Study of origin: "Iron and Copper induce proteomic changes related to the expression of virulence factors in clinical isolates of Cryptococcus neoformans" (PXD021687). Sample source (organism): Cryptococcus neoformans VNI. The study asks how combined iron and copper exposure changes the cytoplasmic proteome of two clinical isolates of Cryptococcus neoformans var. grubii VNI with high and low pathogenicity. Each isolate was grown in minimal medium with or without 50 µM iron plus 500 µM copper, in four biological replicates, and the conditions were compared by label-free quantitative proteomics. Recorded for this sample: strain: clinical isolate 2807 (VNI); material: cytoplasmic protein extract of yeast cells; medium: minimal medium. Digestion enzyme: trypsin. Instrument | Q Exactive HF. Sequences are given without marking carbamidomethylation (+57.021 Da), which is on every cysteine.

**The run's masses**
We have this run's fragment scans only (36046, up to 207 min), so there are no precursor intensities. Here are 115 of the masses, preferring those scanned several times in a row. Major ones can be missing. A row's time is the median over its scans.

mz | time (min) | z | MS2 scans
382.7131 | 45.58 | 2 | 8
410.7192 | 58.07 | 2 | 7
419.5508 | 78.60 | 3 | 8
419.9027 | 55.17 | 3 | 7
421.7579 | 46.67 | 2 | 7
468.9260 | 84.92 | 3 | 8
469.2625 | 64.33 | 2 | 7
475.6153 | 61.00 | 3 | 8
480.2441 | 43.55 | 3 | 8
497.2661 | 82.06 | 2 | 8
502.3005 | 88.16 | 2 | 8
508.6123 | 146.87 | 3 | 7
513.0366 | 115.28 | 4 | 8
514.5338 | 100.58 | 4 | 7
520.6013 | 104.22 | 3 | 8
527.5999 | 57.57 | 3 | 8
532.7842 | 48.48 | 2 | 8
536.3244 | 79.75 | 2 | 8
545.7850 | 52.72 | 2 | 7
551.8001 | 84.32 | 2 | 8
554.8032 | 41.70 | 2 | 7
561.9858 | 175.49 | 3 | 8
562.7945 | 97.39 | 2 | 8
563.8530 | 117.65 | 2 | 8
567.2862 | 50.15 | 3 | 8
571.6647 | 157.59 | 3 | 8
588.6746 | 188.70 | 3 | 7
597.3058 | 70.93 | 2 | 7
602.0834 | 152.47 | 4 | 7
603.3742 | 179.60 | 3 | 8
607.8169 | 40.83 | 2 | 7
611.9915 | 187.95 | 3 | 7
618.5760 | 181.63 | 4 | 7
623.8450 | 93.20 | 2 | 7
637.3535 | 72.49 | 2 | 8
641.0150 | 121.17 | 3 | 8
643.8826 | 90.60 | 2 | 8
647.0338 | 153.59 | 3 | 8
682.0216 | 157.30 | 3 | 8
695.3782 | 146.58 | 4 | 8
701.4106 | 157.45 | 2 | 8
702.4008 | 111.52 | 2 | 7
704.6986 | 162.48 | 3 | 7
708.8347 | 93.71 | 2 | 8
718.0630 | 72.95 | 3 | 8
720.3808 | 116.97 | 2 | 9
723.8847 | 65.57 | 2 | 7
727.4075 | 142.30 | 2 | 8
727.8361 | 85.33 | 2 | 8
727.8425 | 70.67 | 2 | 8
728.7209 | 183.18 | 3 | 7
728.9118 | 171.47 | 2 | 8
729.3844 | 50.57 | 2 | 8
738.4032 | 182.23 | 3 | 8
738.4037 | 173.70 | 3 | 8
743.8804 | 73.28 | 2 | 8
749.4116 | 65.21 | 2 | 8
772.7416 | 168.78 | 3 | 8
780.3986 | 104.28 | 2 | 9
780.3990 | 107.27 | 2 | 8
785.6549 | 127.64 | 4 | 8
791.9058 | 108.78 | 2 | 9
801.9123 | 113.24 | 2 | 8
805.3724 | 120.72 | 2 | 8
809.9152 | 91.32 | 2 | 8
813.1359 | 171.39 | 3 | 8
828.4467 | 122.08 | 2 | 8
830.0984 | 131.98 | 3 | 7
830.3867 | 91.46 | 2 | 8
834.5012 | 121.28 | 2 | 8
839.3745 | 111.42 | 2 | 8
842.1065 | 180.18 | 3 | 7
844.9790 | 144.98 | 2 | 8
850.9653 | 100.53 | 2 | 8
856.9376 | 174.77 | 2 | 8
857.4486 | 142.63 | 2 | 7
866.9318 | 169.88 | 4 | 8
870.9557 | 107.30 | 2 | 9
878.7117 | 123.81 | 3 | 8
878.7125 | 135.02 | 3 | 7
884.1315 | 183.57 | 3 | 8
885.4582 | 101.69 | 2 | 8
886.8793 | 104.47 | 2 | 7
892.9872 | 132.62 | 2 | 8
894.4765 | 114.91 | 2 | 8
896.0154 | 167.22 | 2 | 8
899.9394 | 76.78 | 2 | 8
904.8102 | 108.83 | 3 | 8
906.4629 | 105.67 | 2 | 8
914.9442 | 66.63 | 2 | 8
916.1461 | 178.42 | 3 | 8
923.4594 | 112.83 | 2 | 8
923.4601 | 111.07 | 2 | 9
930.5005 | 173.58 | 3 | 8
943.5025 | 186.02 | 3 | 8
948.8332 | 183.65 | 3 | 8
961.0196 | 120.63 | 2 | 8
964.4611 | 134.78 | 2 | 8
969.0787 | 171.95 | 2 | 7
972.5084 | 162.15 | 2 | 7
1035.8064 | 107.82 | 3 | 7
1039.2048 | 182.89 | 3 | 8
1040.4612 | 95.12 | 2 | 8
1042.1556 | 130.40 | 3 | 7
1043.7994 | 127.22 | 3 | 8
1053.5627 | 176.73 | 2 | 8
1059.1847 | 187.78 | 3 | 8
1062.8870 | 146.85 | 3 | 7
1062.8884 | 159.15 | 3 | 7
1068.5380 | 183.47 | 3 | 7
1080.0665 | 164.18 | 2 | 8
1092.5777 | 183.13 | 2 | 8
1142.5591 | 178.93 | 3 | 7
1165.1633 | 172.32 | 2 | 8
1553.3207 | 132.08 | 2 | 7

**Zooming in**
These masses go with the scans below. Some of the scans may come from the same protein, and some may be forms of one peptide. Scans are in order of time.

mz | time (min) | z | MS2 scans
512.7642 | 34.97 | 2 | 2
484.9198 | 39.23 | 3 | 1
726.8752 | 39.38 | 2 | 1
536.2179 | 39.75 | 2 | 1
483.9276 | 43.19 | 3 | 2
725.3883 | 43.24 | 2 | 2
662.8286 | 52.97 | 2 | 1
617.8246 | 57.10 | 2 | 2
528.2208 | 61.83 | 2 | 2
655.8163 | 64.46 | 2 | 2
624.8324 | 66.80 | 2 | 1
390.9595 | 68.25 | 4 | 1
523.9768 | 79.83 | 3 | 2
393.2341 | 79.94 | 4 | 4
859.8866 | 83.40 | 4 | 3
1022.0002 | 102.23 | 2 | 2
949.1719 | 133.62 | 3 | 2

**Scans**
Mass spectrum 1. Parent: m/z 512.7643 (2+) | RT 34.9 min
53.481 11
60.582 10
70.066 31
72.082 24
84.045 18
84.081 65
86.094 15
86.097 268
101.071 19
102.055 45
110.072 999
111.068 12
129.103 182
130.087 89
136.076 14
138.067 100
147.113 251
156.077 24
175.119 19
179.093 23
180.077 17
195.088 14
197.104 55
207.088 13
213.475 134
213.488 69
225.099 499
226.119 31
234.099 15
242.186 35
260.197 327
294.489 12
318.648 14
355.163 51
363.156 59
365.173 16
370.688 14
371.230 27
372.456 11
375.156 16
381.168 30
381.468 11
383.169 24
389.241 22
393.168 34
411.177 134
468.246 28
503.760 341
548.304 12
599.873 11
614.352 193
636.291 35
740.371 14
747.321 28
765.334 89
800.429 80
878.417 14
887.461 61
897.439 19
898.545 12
Best hit: HSWPQELK
Estimated confidence: confident
Protein: Aconitate hydratase, mitochondrial (CNAG_01137, J9VL89)
Marked peaks:
  147.113 y1 +K
  260.197 y2 +L
  389.241 y3 +E
  614.352 y5 +PQ
  800.429 y6 +W
  887.461 y7 +S
  225.099 b2 +HS
  411.177 b3 +W
  636.291 b5 +PQ
  318.648 b5++
  765.334 b6 +E
  383.169 b6++
  878.417 b7 +L
  129.103 y1-H2O
  130.087 y1-NH3
  242.186 y2-H2O
  371.230 y3-H2O
  207.088 b2-H2O
  393.168 b3-H2O
  747.321 b6-H2O
  197.104 a2
  503.760 precursor-H2O++
  226.119 int(PQ)
  355.163 int(PQE)
  468.246 int(PQEL)
  70.066 immonium P
  84.045 immonium E-H2O
  84.081 immonium K-NH3
  86.097 immonium L/I
  101.071 immonium Q
  102.055 immonium E
  110.072 immonium H

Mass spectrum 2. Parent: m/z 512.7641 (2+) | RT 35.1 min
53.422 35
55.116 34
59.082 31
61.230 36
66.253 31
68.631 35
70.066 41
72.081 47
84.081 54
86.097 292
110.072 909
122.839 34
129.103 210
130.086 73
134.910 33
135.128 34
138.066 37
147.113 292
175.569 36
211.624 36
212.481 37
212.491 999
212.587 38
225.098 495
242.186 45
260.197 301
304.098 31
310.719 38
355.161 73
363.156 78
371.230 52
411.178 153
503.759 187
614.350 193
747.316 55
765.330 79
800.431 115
The same precursor as scan 1 and at about the same time. Recurring here: scan 1's b2, b3, b6, y1, y2, y5 and y6.
Best hit: HSWPQELK
Estimated confidence: confident
Protein: Aconitate hydratase, mitochondrial (CNAG_01137, J9VL89)
Marked peaks:
  147.113 y1 +K
  260.197 y2 +L
  614.350 y5 +PQE
  800.431 y6 +W
  225.098 b2 +HS
  411.178 b3 +W
  765.330 b6 +PQE
  129.103 y1-H2O
  130.086 y1-NH3
  242.186 y2-H2O
  371.230 y3-H2O
  747.316 b6-H2O
  503.759 precursor-H2O++
  355.161 int(PQE)
  70.066 immonium P
  84.081 immonium K-NH3
  86.097 immonium L/I
  110.072 immonium H

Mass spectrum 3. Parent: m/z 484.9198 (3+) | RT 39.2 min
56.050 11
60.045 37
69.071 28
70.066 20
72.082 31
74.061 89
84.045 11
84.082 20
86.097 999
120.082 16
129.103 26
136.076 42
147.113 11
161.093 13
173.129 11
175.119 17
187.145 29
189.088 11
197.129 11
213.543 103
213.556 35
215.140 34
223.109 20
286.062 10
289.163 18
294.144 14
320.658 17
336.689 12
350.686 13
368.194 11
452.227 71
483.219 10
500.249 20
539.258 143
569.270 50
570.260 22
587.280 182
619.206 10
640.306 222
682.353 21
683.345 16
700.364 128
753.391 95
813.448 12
Best hit: KGEANSIITSYNR
Estimated confidence: confident
Protein: Aconitate hydratase, mitochondrial (CNAG_01137, J9VL89)
Marked peaks:
  175.119 y1 +R
  289.163 y2 +N
  452.227 y3 +Y
  539.258 y4 +S
  640.306 y5 +T
  320.658 y5++
  753.391 y6 +I
  500.249 b5
  587.280 b6 +S
  294.144 b6++
  700.364 b7 +I
  350.686 b7++
  813.448 b8 +I
  368.194 b4-H2O
  483.219 b5-NH3
  569.270 b6-H2O
  682.353 b7-H2O
  161.093 int(TS-CO)
  187.145 int(IT-CO)
  189.088 int(TS)
  197.129 int(IT-H2O)
  215.140 int(IT)
  60.045 immonium S
  74.061 immonium T
  84.045 immonium E-H2O
  84.082 immonium K-NH3
  86.097 immonium L/I
  136.076 immonium Y

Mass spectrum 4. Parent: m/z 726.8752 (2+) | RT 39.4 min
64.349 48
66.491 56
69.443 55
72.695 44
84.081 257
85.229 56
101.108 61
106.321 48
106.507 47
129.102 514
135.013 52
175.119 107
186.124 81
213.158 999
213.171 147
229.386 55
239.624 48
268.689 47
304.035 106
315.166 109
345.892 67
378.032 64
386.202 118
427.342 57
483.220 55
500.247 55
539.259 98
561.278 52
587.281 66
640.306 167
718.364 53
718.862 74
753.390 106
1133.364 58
Same neutral mass as scan 3, in a different charge state and at about the same time. The peaks in common include scan 3's b5, b6, y1, y4, y5 and y6.
Best hit: KGEANSIITSYNR
Estimated confidence: confident
Protein: Aconitate hydratase, mitochondrial (CNAG_01137, J9VL89)
Marked peaks:
  175.119 y1 +R
  539.259 y4 +SYN
  640.306 y5 +T
  753.390 y6 +I
  186.124 b2 +KG
  315.166 b3 +E
  386.202 b4 +A
  500.247 b5 +N
  587.281 b6 +S
  561.278 y10-NH3++
  483.220 b5-NH3
  101.108 a1
  718.364 precursor-NH3++
  84.081 immonium K-NH3
  718.862 precursor-NH3++ isotope

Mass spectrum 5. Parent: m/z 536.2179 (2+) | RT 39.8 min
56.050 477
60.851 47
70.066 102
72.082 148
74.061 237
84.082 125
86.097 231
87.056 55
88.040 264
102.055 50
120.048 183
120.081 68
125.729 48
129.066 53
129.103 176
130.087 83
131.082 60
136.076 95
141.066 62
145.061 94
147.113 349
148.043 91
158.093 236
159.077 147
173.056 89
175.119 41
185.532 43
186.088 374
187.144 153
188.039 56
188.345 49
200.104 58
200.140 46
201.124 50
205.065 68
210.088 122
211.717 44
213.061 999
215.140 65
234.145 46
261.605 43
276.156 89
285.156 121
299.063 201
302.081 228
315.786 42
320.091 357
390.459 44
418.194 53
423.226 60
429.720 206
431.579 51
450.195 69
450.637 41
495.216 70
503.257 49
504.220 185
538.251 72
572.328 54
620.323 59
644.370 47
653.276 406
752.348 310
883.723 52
Best hit: DGM(+15.99)VDDFEK
Estimated confidence: confident
Protein: Aconitate hydratase, mitochondrial (CNAG_01137, J9VL89)
Marked peaks:
  147.113 y1 +K
  276.156 y2 +E
  423.226 y3 +F
  538.251 y4 +D
  653.276 y5 +D
  752.348 y6 +V
  450.195 y7++ +M(+15.99)
  173.056 b2 +DG
  320.091 b3 +M(+15.99)
  129.103 y1-H2O
  130.087 y1-NH3
  418.194 y7-CH4SO++
  302.081 b3-H2O
  88.040 a1
  145.061 a2
  504.220 precursor-CH4SO++
  72.082 immonium V
  84.082 immonium K-NH3
  102.055 immonium E
  120.081 immonium F

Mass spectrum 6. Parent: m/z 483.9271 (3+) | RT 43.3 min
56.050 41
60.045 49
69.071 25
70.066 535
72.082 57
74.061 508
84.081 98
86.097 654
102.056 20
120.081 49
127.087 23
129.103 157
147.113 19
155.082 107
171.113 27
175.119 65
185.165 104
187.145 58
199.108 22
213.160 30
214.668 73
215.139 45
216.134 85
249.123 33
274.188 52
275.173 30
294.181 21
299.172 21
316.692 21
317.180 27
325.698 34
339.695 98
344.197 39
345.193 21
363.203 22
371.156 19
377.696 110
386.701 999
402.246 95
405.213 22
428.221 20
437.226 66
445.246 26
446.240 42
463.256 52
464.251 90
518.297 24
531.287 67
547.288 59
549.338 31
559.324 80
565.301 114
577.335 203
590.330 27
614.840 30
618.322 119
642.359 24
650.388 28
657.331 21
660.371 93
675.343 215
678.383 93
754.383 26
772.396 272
Best hit: SKFTITPGSEQVR
Estimated confidence: confident
Protein: Aconitate hydratase, mitochondrial (CNAG_01137, J9VL89)
Marked peaks:
  175.119 y1 +R
  274.188 y2 +V
  402.246 y3 +Q
  531.287 y4 +E
  618.322 y5 +S
  675.343 y6 +G
  772.396 y7 +P
  386.701 y7++
  437.226 y8++ +T
  216.134 b2 +SK
  363.203 b3 +F
  464.251 b4 +T
  577.335 b5 +I
  678.383 b6 +T
  339.695 b6++
  657.331 y6-H2O
  754.383 y7-H2O
  377.696 y7-H2O++
  428.221 y8-H2O++
  199.108 b2-NH3
  345.193 b3-H2O
  446.240 b4-H2O
  559.324 b5-H2O
  660.371 b6-H2O
  60.045 a1
  549.338 a5
  650.388 a6
  127.087 int(PG-CO)
  155.082 int(PG)
  187.145 int(TI-CO)
  215.139 int(TI)
  249.123 int(FT)
  371.156 int(PGSE)
  463.256 int(FTIT)
  70.066 immonium P
  72.082 immonium V
  74.061 immonium T
  84.081 immonium K-NH3
  86.097 immonium L/I
  102.056 immonium E
  120.081 immonium F

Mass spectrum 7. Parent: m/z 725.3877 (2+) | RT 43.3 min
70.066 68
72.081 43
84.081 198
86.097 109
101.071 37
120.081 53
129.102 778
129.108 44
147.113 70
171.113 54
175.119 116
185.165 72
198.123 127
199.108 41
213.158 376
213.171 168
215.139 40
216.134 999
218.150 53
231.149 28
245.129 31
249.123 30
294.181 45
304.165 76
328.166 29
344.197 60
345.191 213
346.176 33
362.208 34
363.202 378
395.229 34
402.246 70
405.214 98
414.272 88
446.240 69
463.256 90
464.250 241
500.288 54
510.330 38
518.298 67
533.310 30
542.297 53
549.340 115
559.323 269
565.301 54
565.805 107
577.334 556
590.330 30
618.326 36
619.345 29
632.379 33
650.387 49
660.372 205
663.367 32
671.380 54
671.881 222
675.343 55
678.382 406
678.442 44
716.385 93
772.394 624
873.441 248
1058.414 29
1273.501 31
Same neutral mass as scan 6, at another charge and at about the same time. Shared peaks include that scan's b4, b5, b6, y1, y3, y5, y6 and y7.
Best hit: SKFTITPGSEQVR
Estimated confidence: confident
Protein: Aconitate hydratase, mitochondrial (CNAG_01137, J9VL89)
Marked peaks:
  175.119 y1 +R
  402.246 y3 +QV
  618.326 y5 +SE
  675.343 y6 +G
  772.394 y7 +P
  873.441 y8 +T
  216.134 b2 +SK
  363.202 b3 +F
  464.250 b4 +T
  577.334 b5 +I
  678.382 b6 +T
  198.123 b2-H2O
  199.108 b2-NH3
  345.191 b3-H2O
  346.176 b3-NH3
  446.240 b4-H2O
  559.323 b5-H2O
  660.372 b6-H2O
  549.340 a5
  650.387 a6
  716.385 precursor-H2O++
  215.139 int(TI)
  249.123 int(FT)
  344.197 int(FTI-H2O)
  362.208 int(FTI)
  463.256 int(FTIT)
  70.066 immonium P
  72.081 immonium V
  84.081 immonium K-NH3
  86.097 immonium L/I
  101.071 immonium Q
  120.081 immonium F

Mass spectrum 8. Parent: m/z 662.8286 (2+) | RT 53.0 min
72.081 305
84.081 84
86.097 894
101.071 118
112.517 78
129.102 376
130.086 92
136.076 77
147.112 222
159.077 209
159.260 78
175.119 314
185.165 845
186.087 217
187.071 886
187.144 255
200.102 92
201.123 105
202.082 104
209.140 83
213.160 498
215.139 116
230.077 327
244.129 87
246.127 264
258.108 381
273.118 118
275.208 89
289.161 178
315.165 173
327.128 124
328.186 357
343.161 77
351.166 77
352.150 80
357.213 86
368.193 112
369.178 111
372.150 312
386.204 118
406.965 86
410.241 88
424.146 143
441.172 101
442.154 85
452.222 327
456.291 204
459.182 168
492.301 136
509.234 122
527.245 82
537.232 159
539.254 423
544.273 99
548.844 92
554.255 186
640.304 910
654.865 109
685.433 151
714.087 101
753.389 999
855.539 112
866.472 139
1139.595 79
Compared with scan 4, the neutral mass is about 128.09 Da lighter. Recurring here: scan 4's y1, y4, y5 and y6. Shifted by that mass: that scan's b3 to 187.071 (b2 here), b4 to 258.108 (b3 here), b5 to 372.150 (b4 here), b6 to 459.182 (b5 here).
Best hit: GEANSIITSYNR
Estimated confidence: confident
Protein: Aconitate hydratase, mitochondrial (CNAG_01137, J9VL89)
Marked peaks:
  175.119 y1 +R
  289.161 y2 +N
  452.222 y3 +Y
  539.254 y4 +S
  640.304 y5 +T
  753.389 y6 +I
  866.472 y7 +I
  187.071 b2 +GE
  258.108 b3 +A
  372.150 b4 +N
  459.182 b5 +S
  368.193 y6-H2O++
  441.172 b5-H2O
  442.154 b5-NH3
  554.255 b6-H2O
  159.077 a2
  186.087 int(AN)
  187.144 int(IT-CO)
  201.123 int(SI)
  202.082 int(NS)
  215.139 int(IT)
  273.118 int(ANS)
  315.165 int(NSI)
  352.150 int(TSY)
  386.204 int(ANSI)
  86.097 immonium L/I
  136.076 immonium Y

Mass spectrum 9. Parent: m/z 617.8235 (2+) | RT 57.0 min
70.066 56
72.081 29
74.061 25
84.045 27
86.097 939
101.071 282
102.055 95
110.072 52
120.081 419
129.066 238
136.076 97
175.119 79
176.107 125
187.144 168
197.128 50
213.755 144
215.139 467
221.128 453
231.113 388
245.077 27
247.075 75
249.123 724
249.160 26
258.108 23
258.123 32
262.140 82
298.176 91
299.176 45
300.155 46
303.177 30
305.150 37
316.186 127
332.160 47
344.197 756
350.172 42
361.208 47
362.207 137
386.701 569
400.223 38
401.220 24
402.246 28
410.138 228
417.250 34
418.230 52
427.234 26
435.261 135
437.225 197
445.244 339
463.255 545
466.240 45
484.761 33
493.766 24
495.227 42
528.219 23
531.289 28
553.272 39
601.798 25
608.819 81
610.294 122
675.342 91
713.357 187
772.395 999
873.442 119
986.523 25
Compared with scan 6, the neutral mass is about 215.13 Da lighter. Shared peaks include that scan's y1, y3, y4, y6, y7, y7++ and y8++. Moved by the same mass: that scan's b4 to 249.123 (b2 here), b5 to 362.207 (b3 here), b6 to 463.255 (b4 here).
Best hit: FTITPGSEQVR
Estimated confidence: confident
Protein: Aconitate hydratase, mitochondrial (CNAG_01137, J9VL89)
Marked peaks:
  175.119 y1 +R
  402.246 y3 +QV
  531.289 y4 +E
  675.342 y6 +GS
  772.395 y7 +P
  386.701 y7++
  873.442 y8 +T
  437.225 y8++
  986.523 y9 +I
  493.766 y9++
  249.123 b2 +FT
  362.207 b3 +I
  463.255 b4 +T
  484.761 y9-H2O++
  231.113 b2-H2O
  344.197 b3-H2O
  445.244 b4-H2O
  221.128 a2
  435.261 a4
  608.819 precursor-H2O++
  187.144 int(TI-CO)
  197.128 int(TI-H2O)
  215.139 int(TI)
  298.176 int(TIT-H2O)
  316.186 int(TIT)
  70.066 immonium P
  72.081 immonium V
  74.061 immonium T
  84.045 immonium E-H2O
  86.097 immonium L/I
  101.071 immonium Q
  102.055 immonium E
  120.081 immonium F
Looks chimeric with: GAEDFQHPSTGLGSYAGR [z=3] - b2 129.066, b3 258.108, y3 303.177, y4 466.240, y5 553.272, y6 610.294

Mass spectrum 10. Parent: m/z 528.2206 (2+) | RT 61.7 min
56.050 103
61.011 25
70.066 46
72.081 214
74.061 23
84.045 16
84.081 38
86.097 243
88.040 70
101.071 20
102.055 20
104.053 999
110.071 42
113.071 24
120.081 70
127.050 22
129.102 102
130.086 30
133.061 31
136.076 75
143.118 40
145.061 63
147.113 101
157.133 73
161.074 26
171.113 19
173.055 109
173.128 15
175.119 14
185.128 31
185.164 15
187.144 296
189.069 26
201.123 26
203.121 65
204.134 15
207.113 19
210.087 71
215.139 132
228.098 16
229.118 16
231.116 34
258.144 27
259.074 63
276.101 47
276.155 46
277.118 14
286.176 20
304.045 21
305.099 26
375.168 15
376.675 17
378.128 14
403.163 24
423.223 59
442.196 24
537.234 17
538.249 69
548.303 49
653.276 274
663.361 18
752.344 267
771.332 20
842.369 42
Relative to scan 5, the neutral mass is about 15.99 Da lighter. Recurring here: scan 5's b2, y1, y2, y3, y4, y5 and y6. Moved by the same mass, divided by the ion's charge: that scan's y7++ to 442.196.
Best hit: DGMVDDFEK
Estimated confidence: confident
Protein: Aconitate hydratase, mitochondrial (CNAG_01137, J9VL89)
Marked peaks:
  147.113 y1 +K
  276.155 y2 +E
  423.223 y3 +F
  538.249 y4 +D
  653.276 y5 +D
  752.344 y6 +V
  376.675 y6++
  442.196 y7++ +M
  173.055 b2 +DG
  403.163 b4 +MV
  129.102 y1-H2O
  130.086 y1-NH3
  258.144 y2-H2O
  88.040 a1
  145.061 a2
  276.101 a3
  375.168 a4
  161.074 int(GM-CO)
  189.069 int(GM)
  203.121 int(MV-CO)
  231.116 int(MV)
  277.118 int(FE)
  378.128 int(DDF)
  72.081 immonium V
  84.045 immonium E-H2O
  84.081 immonium K-NH3
  102.055 immonium E
  104.053 immonium M
  120.081 immonium F
Looks chimeric with: TLASFSMDGK [z=2] - y2 204.134, b2 215.139, b3 286.176, y5 537.234, y7 771.332, y8 842.369

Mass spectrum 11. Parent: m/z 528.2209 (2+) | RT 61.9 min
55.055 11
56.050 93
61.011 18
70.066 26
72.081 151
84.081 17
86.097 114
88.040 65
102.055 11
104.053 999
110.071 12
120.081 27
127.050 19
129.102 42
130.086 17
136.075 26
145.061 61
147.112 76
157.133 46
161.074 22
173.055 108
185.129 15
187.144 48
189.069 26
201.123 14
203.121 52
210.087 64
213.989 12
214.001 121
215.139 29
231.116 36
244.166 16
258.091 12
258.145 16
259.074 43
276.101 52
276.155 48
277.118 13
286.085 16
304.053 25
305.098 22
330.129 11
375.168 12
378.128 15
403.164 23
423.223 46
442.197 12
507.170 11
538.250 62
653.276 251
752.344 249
The same precursor as scan 10 and at about the same time. Recurring here: that scan's b4, y1, y2, y3, y4, y5, y6 and y7++.
Best hit: DGMVDDFEK
Estimated confidence: confident
Protein: Aconitate hydratase, mitochondrial (CNAG_01137, J9VL89)
Marked peaks:
  147.112 y1 +K
  276.155 y2 +E
  423.223 y3 +F
  538.250 y4 +D
  653.276 y5 +D
  752.344 y6 +V
  442.197 y7++ +M
  173.055 b2 +DG
  403.164 b4 +MV
  129.102 y1-H2O
  130.086 y1-NH3
  258.145 y2-H2O
  286.085 b3-H2O
  88.040 a1
  145.061 a2
  276.101 a3
  375.168 a4
  161.074 int(GM-CO)
  189.069 int(GM)
  203.121 int(MV-CO)
  231.116 int(MV)
  277.118 int(FE)
  330.129 int(VDD)
  378.128 int(DDF)
  507.170 int(DDFE)
  72.081 immonium V
  84.081 immonium K-NH3
  102.055 immonium E
  104.053 immonium M
  120.081 immonium F

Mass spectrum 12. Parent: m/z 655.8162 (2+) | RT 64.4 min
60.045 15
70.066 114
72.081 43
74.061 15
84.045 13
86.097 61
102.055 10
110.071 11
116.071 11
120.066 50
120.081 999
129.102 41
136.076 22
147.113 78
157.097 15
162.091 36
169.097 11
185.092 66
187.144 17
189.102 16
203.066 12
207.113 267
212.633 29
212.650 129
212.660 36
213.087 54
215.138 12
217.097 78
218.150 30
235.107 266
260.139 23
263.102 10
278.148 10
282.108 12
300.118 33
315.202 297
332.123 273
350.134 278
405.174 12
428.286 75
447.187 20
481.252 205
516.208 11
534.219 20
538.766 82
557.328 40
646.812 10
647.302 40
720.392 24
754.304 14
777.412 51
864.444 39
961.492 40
Best hit: FSDPSGYELPAK
Estimated confidence: confident
Protein: Aconitate hydratase, mitochondrial (CNAG_01137, J9VL89)
Marked peaks:
  147.113 y1 +K
  218.150 y2 +A
  315.202 y3 +P
  428.286 y4 +L
  557.328 y5 +E
  720.392 y6 +Y
  777.412 y7 +G
  864.444 y8 +S
  961.492 y9 +P
  481.252 y9++
  538.766 y10++ +D
  235.107 b2 +FS
  350.134 b3 +D
  447.187 b4 +P
  534.219 b5 +S
  754.304 b7 +GY
  129.102 y1-H2O
  217.097 b2-H2O
  332.123 b3-H2O
  516.208 b5-H2O
  207.113 a2
  646.812 precursor-H2O++
  647.302 precursor-NH3++
  157.097 int(PS-CO)
  169.097 int(PA)
  185.092 int(PS)
  203.066 int(SD)
  213.087 int(DP)
  282.108 int(SDP-H2O)
  300.118 int(SDP)
  405.174 int(PSGY)
  60.045 immonium S
  70.066 immonium P
  84.045 immonium E-H2O
  86.097 immonium L/I
  102.055 immonium E
  120.081 immonium F
  136.076 immonium Y

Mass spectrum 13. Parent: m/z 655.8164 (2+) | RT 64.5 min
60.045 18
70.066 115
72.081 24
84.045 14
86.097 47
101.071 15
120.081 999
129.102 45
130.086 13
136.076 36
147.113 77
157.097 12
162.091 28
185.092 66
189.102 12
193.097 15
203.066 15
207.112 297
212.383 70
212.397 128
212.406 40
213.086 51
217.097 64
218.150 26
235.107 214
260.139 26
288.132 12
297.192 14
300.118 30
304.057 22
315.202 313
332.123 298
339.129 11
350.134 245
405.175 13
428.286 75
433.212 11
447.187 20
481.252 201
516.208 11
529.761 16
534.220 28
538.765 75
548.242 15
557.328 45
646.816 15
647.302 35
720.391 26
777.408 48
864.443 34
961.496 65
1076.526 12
Same precursor as scan 12 and at about the same time. Recurring here: scan 12's y4, y5, y6, y7, y8, y9, y9++ and y10++.
Best hit: FSDPSGYELPAK
Estimated confidence: confident
Protein: Aconitate hydratase, mitochondrial (CNAG_01137, J9VL89)
Marked peaks:
  147.113 y1 +K
  218.150 y2 +A
  315.202 y3 +P
  428.286 y4 +L
  557.328 y5 +E
  720.391 y6 +Y
  777.408 y7 +G
  864.443 y8 +S
  961.496 y9 +P
  481.252 y9++
  1076.526 y10 +D
  538.765 y10++
  235.107 b2 +FS
  350.134 b3 +D
  447.187 b4 +P
  534.220 b5 +S
  129.102 y1-H2O
  130.086 y1-NH3
  297.192 y3-H2O
  529.761 y10-H2O++
  217.097 b2-H2O
  332.123 b3-H2O
  516.208 b5-H2O
  207.112 a2
  646.816 precursor-H2O++
  647.302 precursor-NH3++
  157.097 int(PS-CO)
  185.092 int(PS)
  203.066 int(SD)
  213.086 int(DP)
  300.118 int(SDP)
  405.175 int(PSGY)
  60.045 immonium S
  70.066 immonium P
  84.045 immonium E-H2O
  86.097 immonium L/I
  120.081 immonium F
  136.076 immonium Y

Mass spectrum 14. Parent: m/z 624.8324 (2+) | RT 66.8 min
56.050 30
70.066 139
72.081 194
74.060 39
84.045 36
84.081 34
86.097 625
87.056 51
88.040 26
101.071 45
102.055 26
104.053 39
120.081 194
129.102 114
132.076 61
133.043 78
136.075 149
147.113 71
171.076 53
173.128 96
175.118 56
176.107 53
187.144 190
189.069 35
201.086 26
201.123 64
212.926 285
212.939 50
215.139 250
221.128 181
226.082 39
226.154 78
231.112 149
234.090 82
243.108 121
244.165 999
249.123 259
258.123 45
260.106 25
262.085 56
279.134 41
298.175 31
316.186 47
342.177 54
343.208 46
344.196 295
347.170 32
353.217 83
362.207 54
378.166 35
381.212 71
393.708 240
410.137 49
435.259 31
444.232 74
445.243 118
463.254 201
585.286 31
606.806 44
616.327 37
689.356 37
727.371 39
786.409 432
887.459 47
Relative to scan 9, the neutral mass is about 14.02 Da heavier. Recurring here: scan 9's b2, b3, b4 and y1. Shifted by that mass, divided by the ion's charge: that scan's y6 to 689.356, y7 to 786.409, y7++ to 393.708, y8 to 887.459, y8++ to 444.232.
Best hit: FTITPGSE(+14.02)QVR
Estimated confidence: likely
Protein: Aconitate hydratase, mitochondrial (CNAG_01137, J9VL89), if the peptide is right
Marked peaks:
  175.118 y1 +R
  689.356 y6
  786.409 y7 +P
  393.708 y7++
  887.459 y8 +T
  444.232 y8++
  249.123 b2 +FT
  362.207 b3 +I
  463.254 b4 +T
  231.112 b2-H2O
  344.196 b3-H2O
  445.243 b4-H2O
  221.128 a2
  435.259 a4
  187.144 int(TI-CO)
  215.139 int(TI)
  298.175 int(TIT-H2O)
  316.186 int(TIT)
  70.066 immonium P
  72.081 immonium V
  74.060 immonium T
  84.045 immonium Q-NH3
  86.097 immonium L/I
  101.071 immonium Q
  120.081 immonium F

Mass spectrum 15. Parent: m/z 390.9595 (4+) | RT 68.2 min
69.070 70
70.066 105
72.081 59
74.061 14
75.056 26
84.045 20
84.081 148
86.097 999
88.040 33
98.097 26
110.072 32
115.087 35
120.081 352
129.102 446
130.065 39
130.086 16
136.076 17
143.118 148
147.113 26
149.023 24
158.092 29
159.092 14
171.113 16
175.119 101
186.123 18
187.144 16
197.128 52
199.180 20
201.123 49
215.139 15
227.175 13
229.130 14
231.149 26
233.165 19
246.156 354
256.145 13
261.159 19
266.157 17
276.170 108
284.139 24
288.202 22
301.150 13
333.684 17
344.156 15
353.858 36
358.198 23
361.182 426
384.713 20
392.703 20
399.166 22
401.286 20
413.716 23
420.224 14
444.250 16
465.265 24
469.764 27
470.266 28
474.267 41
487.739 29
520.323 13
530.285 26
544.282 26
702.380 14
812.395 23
Best hit: FKPWDGKDIIDAR
Estimated confidence: confident
Protein: Aconitate hydratase, mitochondrial (CNAG_01137, J9VL89)
Marked peaks:
  175.119 y1 +R
  246.156 y2 +A
  361.182 y3 +D
  474.267 y4 +I
  702.380 y6 +DI
  444.250 y8++ +GK
  276.170 b2 +FK
  487.739 b8++
  544.282 b9++ +I
  158.092 y1-NH3
  229.130 y2-NH3
  344.156 y3-NH3
  186.123 int(GK)
  199.180 int(II-CO)
  227.175 int(II)
  256.145 int(PW-CO)
  284.139 int(PW)
  301.150 int(DGK)
  399.166 int(PWD)
  70.066 immonium P
  84.081 immonium K-NH3
  86.097 immonium L/I
  88.040 immonium D
  120.081 immonium F
  159.092 immonium W

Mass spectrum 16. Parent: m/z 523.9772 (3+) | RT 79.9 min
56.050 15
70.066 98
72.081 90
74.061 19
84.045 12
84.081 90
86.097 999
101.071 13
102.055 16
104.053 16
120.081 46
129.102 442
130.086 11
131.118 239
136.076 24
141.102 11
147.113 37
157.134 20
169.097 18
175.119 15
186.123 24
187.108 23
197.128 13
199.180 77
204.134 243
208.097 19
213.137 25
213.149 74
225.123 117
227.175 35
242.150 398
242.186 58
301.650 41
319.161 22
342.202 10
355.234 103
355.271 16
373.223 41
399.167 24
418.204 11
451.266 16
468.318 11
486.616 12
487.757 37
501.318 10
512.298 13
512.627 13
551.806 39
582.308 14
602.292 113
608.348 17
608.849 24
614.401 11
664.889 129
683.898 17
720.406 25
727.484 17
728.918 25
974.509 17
Best hit: LQLLKPFKPWDGK
Estimated confidence: confident
Protein: Aconitate hydratase, mitochondrial (CNAG_01137, J9VL89)
Marked peaks:
  147.113 y1 +K
  74.061 y1++
  204.134 y2 +G
  319.161 y3 +D
  602.292 y5 +PW
  301.650 y5++
  974.509 y8 +PFK
  487.757 y8++
  551.806 y9++ +K
  608.348 y10++ +L
  664.889 y11++ +L
  728.918 y12++ +Q
  242.150 b2 +LQ
  355.234 b3 +L
  468.318 b4 +L
  683.898 b11++
  129.102 y1-H2O
  130.086 y1-NH3
  186.123 y2-H2O
  187.108 y2-NH3
  720.406 y12-NH3++
  225.123 b2-NH3
  199.180 int(LL-CO)
  227.175 int(LL)
  242.186 int(LK)
  355.271 int(LLK)
  373.223 int(KPF)
  399.167 int(PWD)
  501.318 int(KPFK)
  70.066 immonium P
  84.045 immonium Q-NH3
  84.081 immonium K-NH3
  86.097 immonium L/I
  101.071 immonium Q
  120.081 immonium F
  608.849 y10++ isotope

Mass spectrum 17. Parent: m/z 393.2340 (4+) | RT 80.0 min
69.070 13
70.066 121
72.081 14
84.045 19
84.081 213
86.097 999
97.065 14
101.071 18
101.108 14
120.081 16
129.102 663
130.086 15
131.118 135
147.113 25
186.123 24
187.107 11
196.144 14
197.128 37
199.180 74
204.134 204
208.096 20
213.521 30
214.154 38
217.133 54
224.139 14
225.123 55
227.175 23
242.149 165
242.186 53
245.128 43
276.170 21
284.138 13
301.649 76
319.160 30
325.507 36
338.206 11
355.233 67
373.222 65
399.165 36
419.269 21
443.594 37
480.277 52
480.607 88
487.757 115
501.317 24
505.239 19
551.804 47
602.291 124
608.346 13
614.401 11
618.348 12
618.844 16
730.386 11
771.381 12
Same neutral mass as scan 16, in a different charge state and at about the same time. Shared peaks include scan 16's y1, y2, y3, y5, y5++, y8++, y9++ and y10++.
Best hit: LQLLKPFKPWDGK
Estimated confidence: confident
Protein: Aconitate hydratase, mitochondrial (CNAG_01137, J9VL89)
Marked peaks:
  147.113 y1 +K
  204.134 y2 +G
  319.160 y3 +D
  505.239 y4 +W
  602.291 y5 +P
  301.649 y5++
  730.386 y6 +K
  487.757 y8++ +PF
  325.507 y8+++
  551.804 y9++ +K
  608.346 y10++ +L
  443.594 y11+++ +L
  242.149 b2 +LQ
  355.233 b3 +L
  129.102 y1-H2O
  130.086 y1-NH3
  186.123 y2-H2O
  187.107 y2-NH3
  224.139 b2-H2O
  225.123 b2-NH3
  338.206 b3-NH3
  214.154 a2
  199.180 int(LL-CO)
  217.133 int(PF-CO)
  227.175 int(LL)
  242.186 int(LK)
  245.128 int(PF)
  276.170 int(FK)
  284.138 int(PW)
  373.222 int(KPF)
  399.165 int(PWD)
  501.317 int(KPFK)
  771.381 int(PFKPWD)
  70.066 immonium P
  84.045 immonium Q-NH3
  84.081 immonium K-NH3
  86.097 immonium L/I
  101.071 immonium Q
  101.108 immonium K
  120.081 immonium F

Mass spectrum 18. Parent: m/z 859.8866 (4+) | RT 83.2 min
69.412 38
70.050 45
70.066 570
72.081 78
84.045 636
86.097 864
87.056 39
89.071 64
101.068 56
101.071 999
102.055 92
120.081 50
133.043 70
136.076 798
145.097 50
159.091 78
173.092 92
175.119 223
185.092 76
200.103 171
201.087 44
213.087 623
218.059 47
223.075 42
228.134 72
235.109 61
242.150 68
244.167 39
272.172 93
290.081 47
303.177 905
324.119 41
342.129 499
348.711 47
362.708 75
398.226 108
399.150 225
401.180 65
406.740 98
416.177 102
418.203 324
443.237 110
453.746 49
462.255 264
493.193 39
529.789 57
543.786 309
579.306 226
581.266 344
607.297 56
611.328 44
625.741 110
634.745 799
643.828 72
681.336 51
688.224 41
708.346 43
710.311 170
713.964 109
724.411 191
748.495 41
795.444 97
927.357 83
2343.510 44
Best hit: ATNRPAIAQYAEEFNHNLQPDEGCEYDQR
Estimated confidence: confident
Protein: Aconitate hydratase, mitochondrial (CNAG_01137, J9VL89)
Marked peaks:
  175.119 y1 +R
  303.177 y2 +Q
  418.203 y3 +D
  581.266 y4 +Y
  710.311 y5 +E
  927.357 y7 +GC
  634.745 y10++ +PDE
  173.092 b2 +AT
  443.237 b4 +NR
  611.328 b6 +PA
  724.411 b7 +I
  362.708 b7++
  795.444 b8 +A
  398.226 b8++
  462.255 b9++ +Q
  543.786 b10++ +Y
  579.306 b11++ +A
  643.828 b12++ +E
  708.346 b13++ +E
  401.180 y3-NH3
  625.741 y10-H2O++
  453.746 b9-NH3++
  145.097 a2
  185.092 int(PD-CO)
  200.103 int(AQ)
  201.087 int(AE)
  213.087 int(PD)
  218.059 int(GC)
  228.134 int(NL)
  235.109 int(YA)
  242.150 int(LQ)
  290.081 int(CE)
  324.119 int(PDE-H2O)
  342.129 int(PDE)
  399.150 int(PDEG)
  493.193 int(YAEE)
  688.224 int(PDEGCE)
  70.066 immonium P
  84.045 immonium E-H2O
  86.097 immonium L/I
  87.056 immonium N
  101.071 immonium Q
  102.055 immonium E
  120.081 immonium F
  133.043 immonium C(cam)
  136.076 immonium Y

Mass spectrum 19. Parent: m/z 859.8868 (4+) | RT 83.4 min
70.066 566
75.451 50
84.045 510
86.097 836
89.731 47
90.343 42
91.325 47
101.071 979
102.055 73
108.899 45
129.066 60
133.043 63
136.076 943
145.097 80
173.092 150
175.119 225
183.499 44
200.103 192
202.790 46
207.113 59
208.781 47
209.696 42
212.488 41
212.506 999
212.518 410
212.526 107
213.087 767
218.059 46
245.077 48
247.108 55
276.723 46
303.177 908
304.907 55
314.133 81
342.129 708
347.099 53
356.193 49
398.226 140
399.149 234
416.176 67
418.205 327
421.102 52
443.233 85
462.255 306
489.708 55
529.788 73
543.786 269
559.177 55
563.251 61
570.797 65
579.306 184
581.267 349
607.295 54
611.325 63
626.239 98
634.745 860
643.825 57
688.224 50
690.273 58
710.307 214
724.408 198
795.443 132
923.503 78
Same precursor as scan 18 and at about the same time. Recurring here: that scan's b11++, b12++, y1, y2, y3, y4, y5 and y10++.
Best hit: ATNRPAIAQYAEEFNHNLQPDEGCEYDQR
Estimated confidence: confident
Protein: Aconitate hydratase, mitochondrial (CNAG_01137, J9VL89)
Marked peaks:
  175.119 y1 +R
  303.177 y2 +Q
  418.205 y3 +D
  581.267 y4 +Y
  710.307 y5 +E
  634.745 y10++
  173.092 b2 +AT
  443.233 b4 +NR
  611.325 b6 +PA
  724.408 b7 +I
  795.443 b8 +A
  398.226 b8++
  923.503 b9 +Q
  462.255 b9++
  543.786 b10++ +Y
  579.306 b11++ +A
  643.825 b12++ +E
  563.251 y4-H2O
  570.797 b11-NH3++
  145.097 a2
  200.103 int(AQ)
  213.087 int(PD)
  218.059 int(GC)
  245.077 int(DE)
  342.129 int(PDE)
  347.099 int(EGC)
  356.193 int(NLQ)
  399.149 int(PDEG)
  559.177 int(PDEGC)
  688.224 int(PDEGCE)
  70.066 immonium P
  84.045 immonium E-H2O
  86.097 immonium L/I
  101.071 immonium Q
  102.055 immonium E
  133.043 immonium C(cam)
  136.076 immonium Y

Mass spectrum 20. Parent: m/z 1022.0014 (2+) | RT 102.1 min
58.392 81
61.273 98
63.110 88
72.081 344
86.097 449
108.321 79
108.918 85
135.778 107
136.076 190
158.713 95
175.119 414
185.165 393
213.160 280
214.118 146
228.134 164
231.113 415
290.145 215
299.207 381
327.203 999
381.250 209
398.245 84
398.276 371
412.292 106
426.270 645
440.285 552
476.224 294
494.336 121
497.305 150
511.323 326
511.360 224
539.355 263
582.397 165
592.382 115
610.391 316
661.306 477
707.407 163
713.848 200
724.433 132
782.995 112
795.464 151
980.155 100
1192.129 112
Best hit: VGGLVLANACGPCIGQWDR
Estimated confidence: confident
Protein: Aconitate hydratase, mitochondrial (CNAG_01137, J9VL89)
Marked peaks:
  175.119 y1 +R
  290.145 y2 +D
  476.224 y3 +W
  661.306 y5 +GQ
  214.118 b3 +VGG
  327.203 b4 +L
  426.270 b5 +V
  539.355 b6 +L
  610.391 b7 +A
  724.433 b8 +N
  795.464 b9 +A
  592.382 b7-H2O
  707.407 b8-NH3
  299.207 a4
  398.276 a5
  511.360 a6
  582.397 a7
  185.165 int(LV-CO)
  213.160 int(LV)
  228.134 int(GGL)
  72.081 immonium V
  86.097 immonium L/I

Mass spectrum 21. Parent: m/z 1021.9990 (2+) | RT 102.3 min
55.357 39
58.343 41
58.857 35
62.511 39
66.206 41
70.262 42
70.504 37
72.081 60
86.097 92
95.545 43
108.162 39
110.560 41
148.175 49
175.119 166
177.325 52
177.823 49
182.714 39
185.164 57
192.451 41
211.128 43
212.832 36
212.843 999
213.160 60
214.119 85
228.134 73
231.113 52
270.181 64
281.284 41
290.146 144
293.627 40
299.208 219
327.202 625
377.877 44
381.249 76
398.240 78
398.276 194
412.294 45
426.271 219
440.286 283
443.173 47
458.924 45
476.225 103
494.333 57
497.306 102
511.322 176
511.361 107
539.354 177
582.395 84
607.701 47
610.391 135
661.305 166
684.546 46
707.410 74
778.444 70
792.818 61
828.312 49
The same precursor as scan 20 and at about the same time. Recurring here: scan 20's b4, b5, b6, b7, y1, y2, y3 and y5.
Best hit: VGGLVLANACGPCIGQWDR
Estimated confidence: confident
Protein: Aconitate hydratase, mitochondrial (CNAG_01137, J9VL89)
Marked peaks:
  175.119 y1 +R
  290.146 y2 +D
  476.225 y3 +W
  661.305 y5 +GQ
  214.119 b3 +VGG
  327.202 b4 +L
  426.271 b5 +V
  539.354 b6 +L
  610.391 b7 +A
  707.410 b8-NH3
  778.444 b9-NH3
  299.208 a4
  398.276 a5
  511.361 a6
  582.395 a7
  228.134 int(GGL)
  270.181 int(GLV)
  398.240 int(VLAN)
  72.081 immonium V
  86.097 immonium L/I

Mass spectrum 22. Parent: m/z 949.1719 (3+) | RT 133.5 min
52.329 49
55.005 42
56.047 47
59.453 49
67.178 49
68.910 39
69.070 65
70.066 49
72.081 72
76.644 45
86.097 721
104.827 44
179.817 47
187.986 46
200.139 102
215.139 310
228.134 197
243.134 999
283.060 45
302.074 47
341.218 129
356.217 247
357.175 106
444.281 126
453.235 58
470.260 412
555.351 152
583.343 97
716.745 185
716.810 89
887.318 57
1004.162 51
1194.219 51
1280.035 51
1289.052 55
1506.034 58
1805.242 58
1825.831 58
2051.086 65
Best hit: IEINLSELEPHINGPFTPDLATPLSK
Estimated confidence: possible
Protein: Aconitate hydratase, mitochondrial (CNAG_01137, J9VL89), if the peptide is right
Marked peaks:
  444.281 y4
  243.134 b2 +IE
  356.217 b3 +I
  470.260 b4 +N
  583.343 b5 +L
  453.235 b4-NH3
  215.139 a2
  555.351 a5
  200.139 int(IN-CO)
  228.134 int(IN)
  341.218 int(INL)
  357.175 int(EIN)
  70.066 immonium P
  86.097 immonium L/I

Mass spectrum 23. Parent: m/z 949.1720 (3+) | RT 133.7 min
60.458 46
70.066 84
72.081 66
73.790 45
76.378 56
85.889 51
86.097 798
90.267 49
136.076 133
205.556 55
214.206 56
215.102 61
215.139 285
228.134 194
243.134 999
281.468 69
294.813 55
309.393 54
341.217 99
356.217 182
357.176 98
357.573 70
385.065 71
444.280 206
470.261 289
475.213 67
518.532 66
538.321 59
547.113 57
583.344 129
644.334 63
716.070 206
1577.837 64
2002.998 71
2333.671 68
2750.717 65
Best hit: IEINLSELEPHINGPFTPDLATPLSK
Estimated confidence: possible
Protein: Aconitate hydratase, mitochondrial (CNAG_01137, J9VL89), if the peptide is right
Marked peaks:
  444.280 y4
  243.134 b2 +IE
  356.217 b3 +I
  470.261 b4 +N
  583.344 b5 +L
  215.139 a2
  228.134 int(IN)
  341.217 int(INL)
  357.176 int(EIN)
  70.066 immonium P
  86.097 immonium L/I

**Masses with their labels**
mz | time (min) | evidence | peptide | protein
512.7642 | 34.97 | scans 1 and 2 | HSWPQELK | Aconitate hydratase, mitochondrial (J9VL89)
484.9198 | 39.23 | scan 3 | KGEANSIITSYNR | Aconitate hydratase, mitochondrial (J9VL89)
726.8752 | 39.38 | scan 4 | KGEANSIITSYNR | Aconitate hydratase, mitochondrial (J9VL89)
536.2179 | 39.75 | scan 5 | DGM(+15.99)VDDFEK | Aconitate hydratase, mitochondrial (J9VL89)
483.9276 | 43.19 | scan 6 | SKFTITPGSEQVR | Aconitate hydratase, mitochondrial (J9VL89)
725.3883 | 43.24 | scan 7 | SKFTITPGSEQVR | Aconitate hydratase, mitochondrial (J9VL89)
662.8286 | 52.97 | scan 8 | GEANSIITSYNR | Aconitate hydratase, mitochondrial (J9VL89)
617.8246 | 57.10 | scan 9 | FTITPGSEQVR | Aconitate hydratase, mitochondrial (J9VL89)
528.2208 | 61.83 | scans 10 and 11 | DGMVDDFEK | Aconitate hydratase, mitochondrial (J9VL89)
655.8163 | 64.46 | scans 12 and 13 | FSDPSGYELPAK | Aconitate hydratase, mitochondrial (J9VL89)
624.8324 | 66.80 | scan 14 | FTITPGSE(+14.02)QVR (uncertain) | Aconitate hydratase, mitochondrial (J9VL89), if the peptide is right
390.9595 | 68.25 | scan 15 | FKPWDGKDIIDAR | Aconitate hydratase, mitochondrial (J9VL89)
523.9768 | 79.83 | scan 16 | LQLLKPFKPWDGK | Aconitate hydratase, mitochondrial (J9VL89)
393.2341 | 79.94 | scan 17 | LQLLKPFKPWDGK | Aconitate hydratase, mitochondrial (J9VL89)
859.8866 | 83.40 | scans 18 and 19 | ATNRPAIAQYAEEFNHNLQPDEGCEYDQR | Aconitate hydratase, mitochondrial (J9VL89)
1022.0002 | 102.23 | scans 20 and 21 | VGGLVLANACGPCIGQWDR | Aconitate hydratase, mitochondrial (J9VL89)
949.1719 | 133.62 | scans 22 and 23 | IEINLSELEPHINGPFTPDLATPLSK (uncertain) | Aconitate hydratase, mitochondrial (J9VL89), if the peptide is right

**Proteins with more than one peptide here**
- Scans 1, 2, 3, 4, 5, 6, 7, 8, 9, 10, 11, 12, 13, 15, 16, 17, 18, 19, 20 and 21: 11 peptides of Aconitate hydratase, mitochondrial (CNAG_01137, J9VL89). These scans cover residues 314-342, 376-383, 417-429, 435-462, 467-479, 529-540 and 570-588 of its 792 residues. Scans 14, 22 and 23 may belong here too.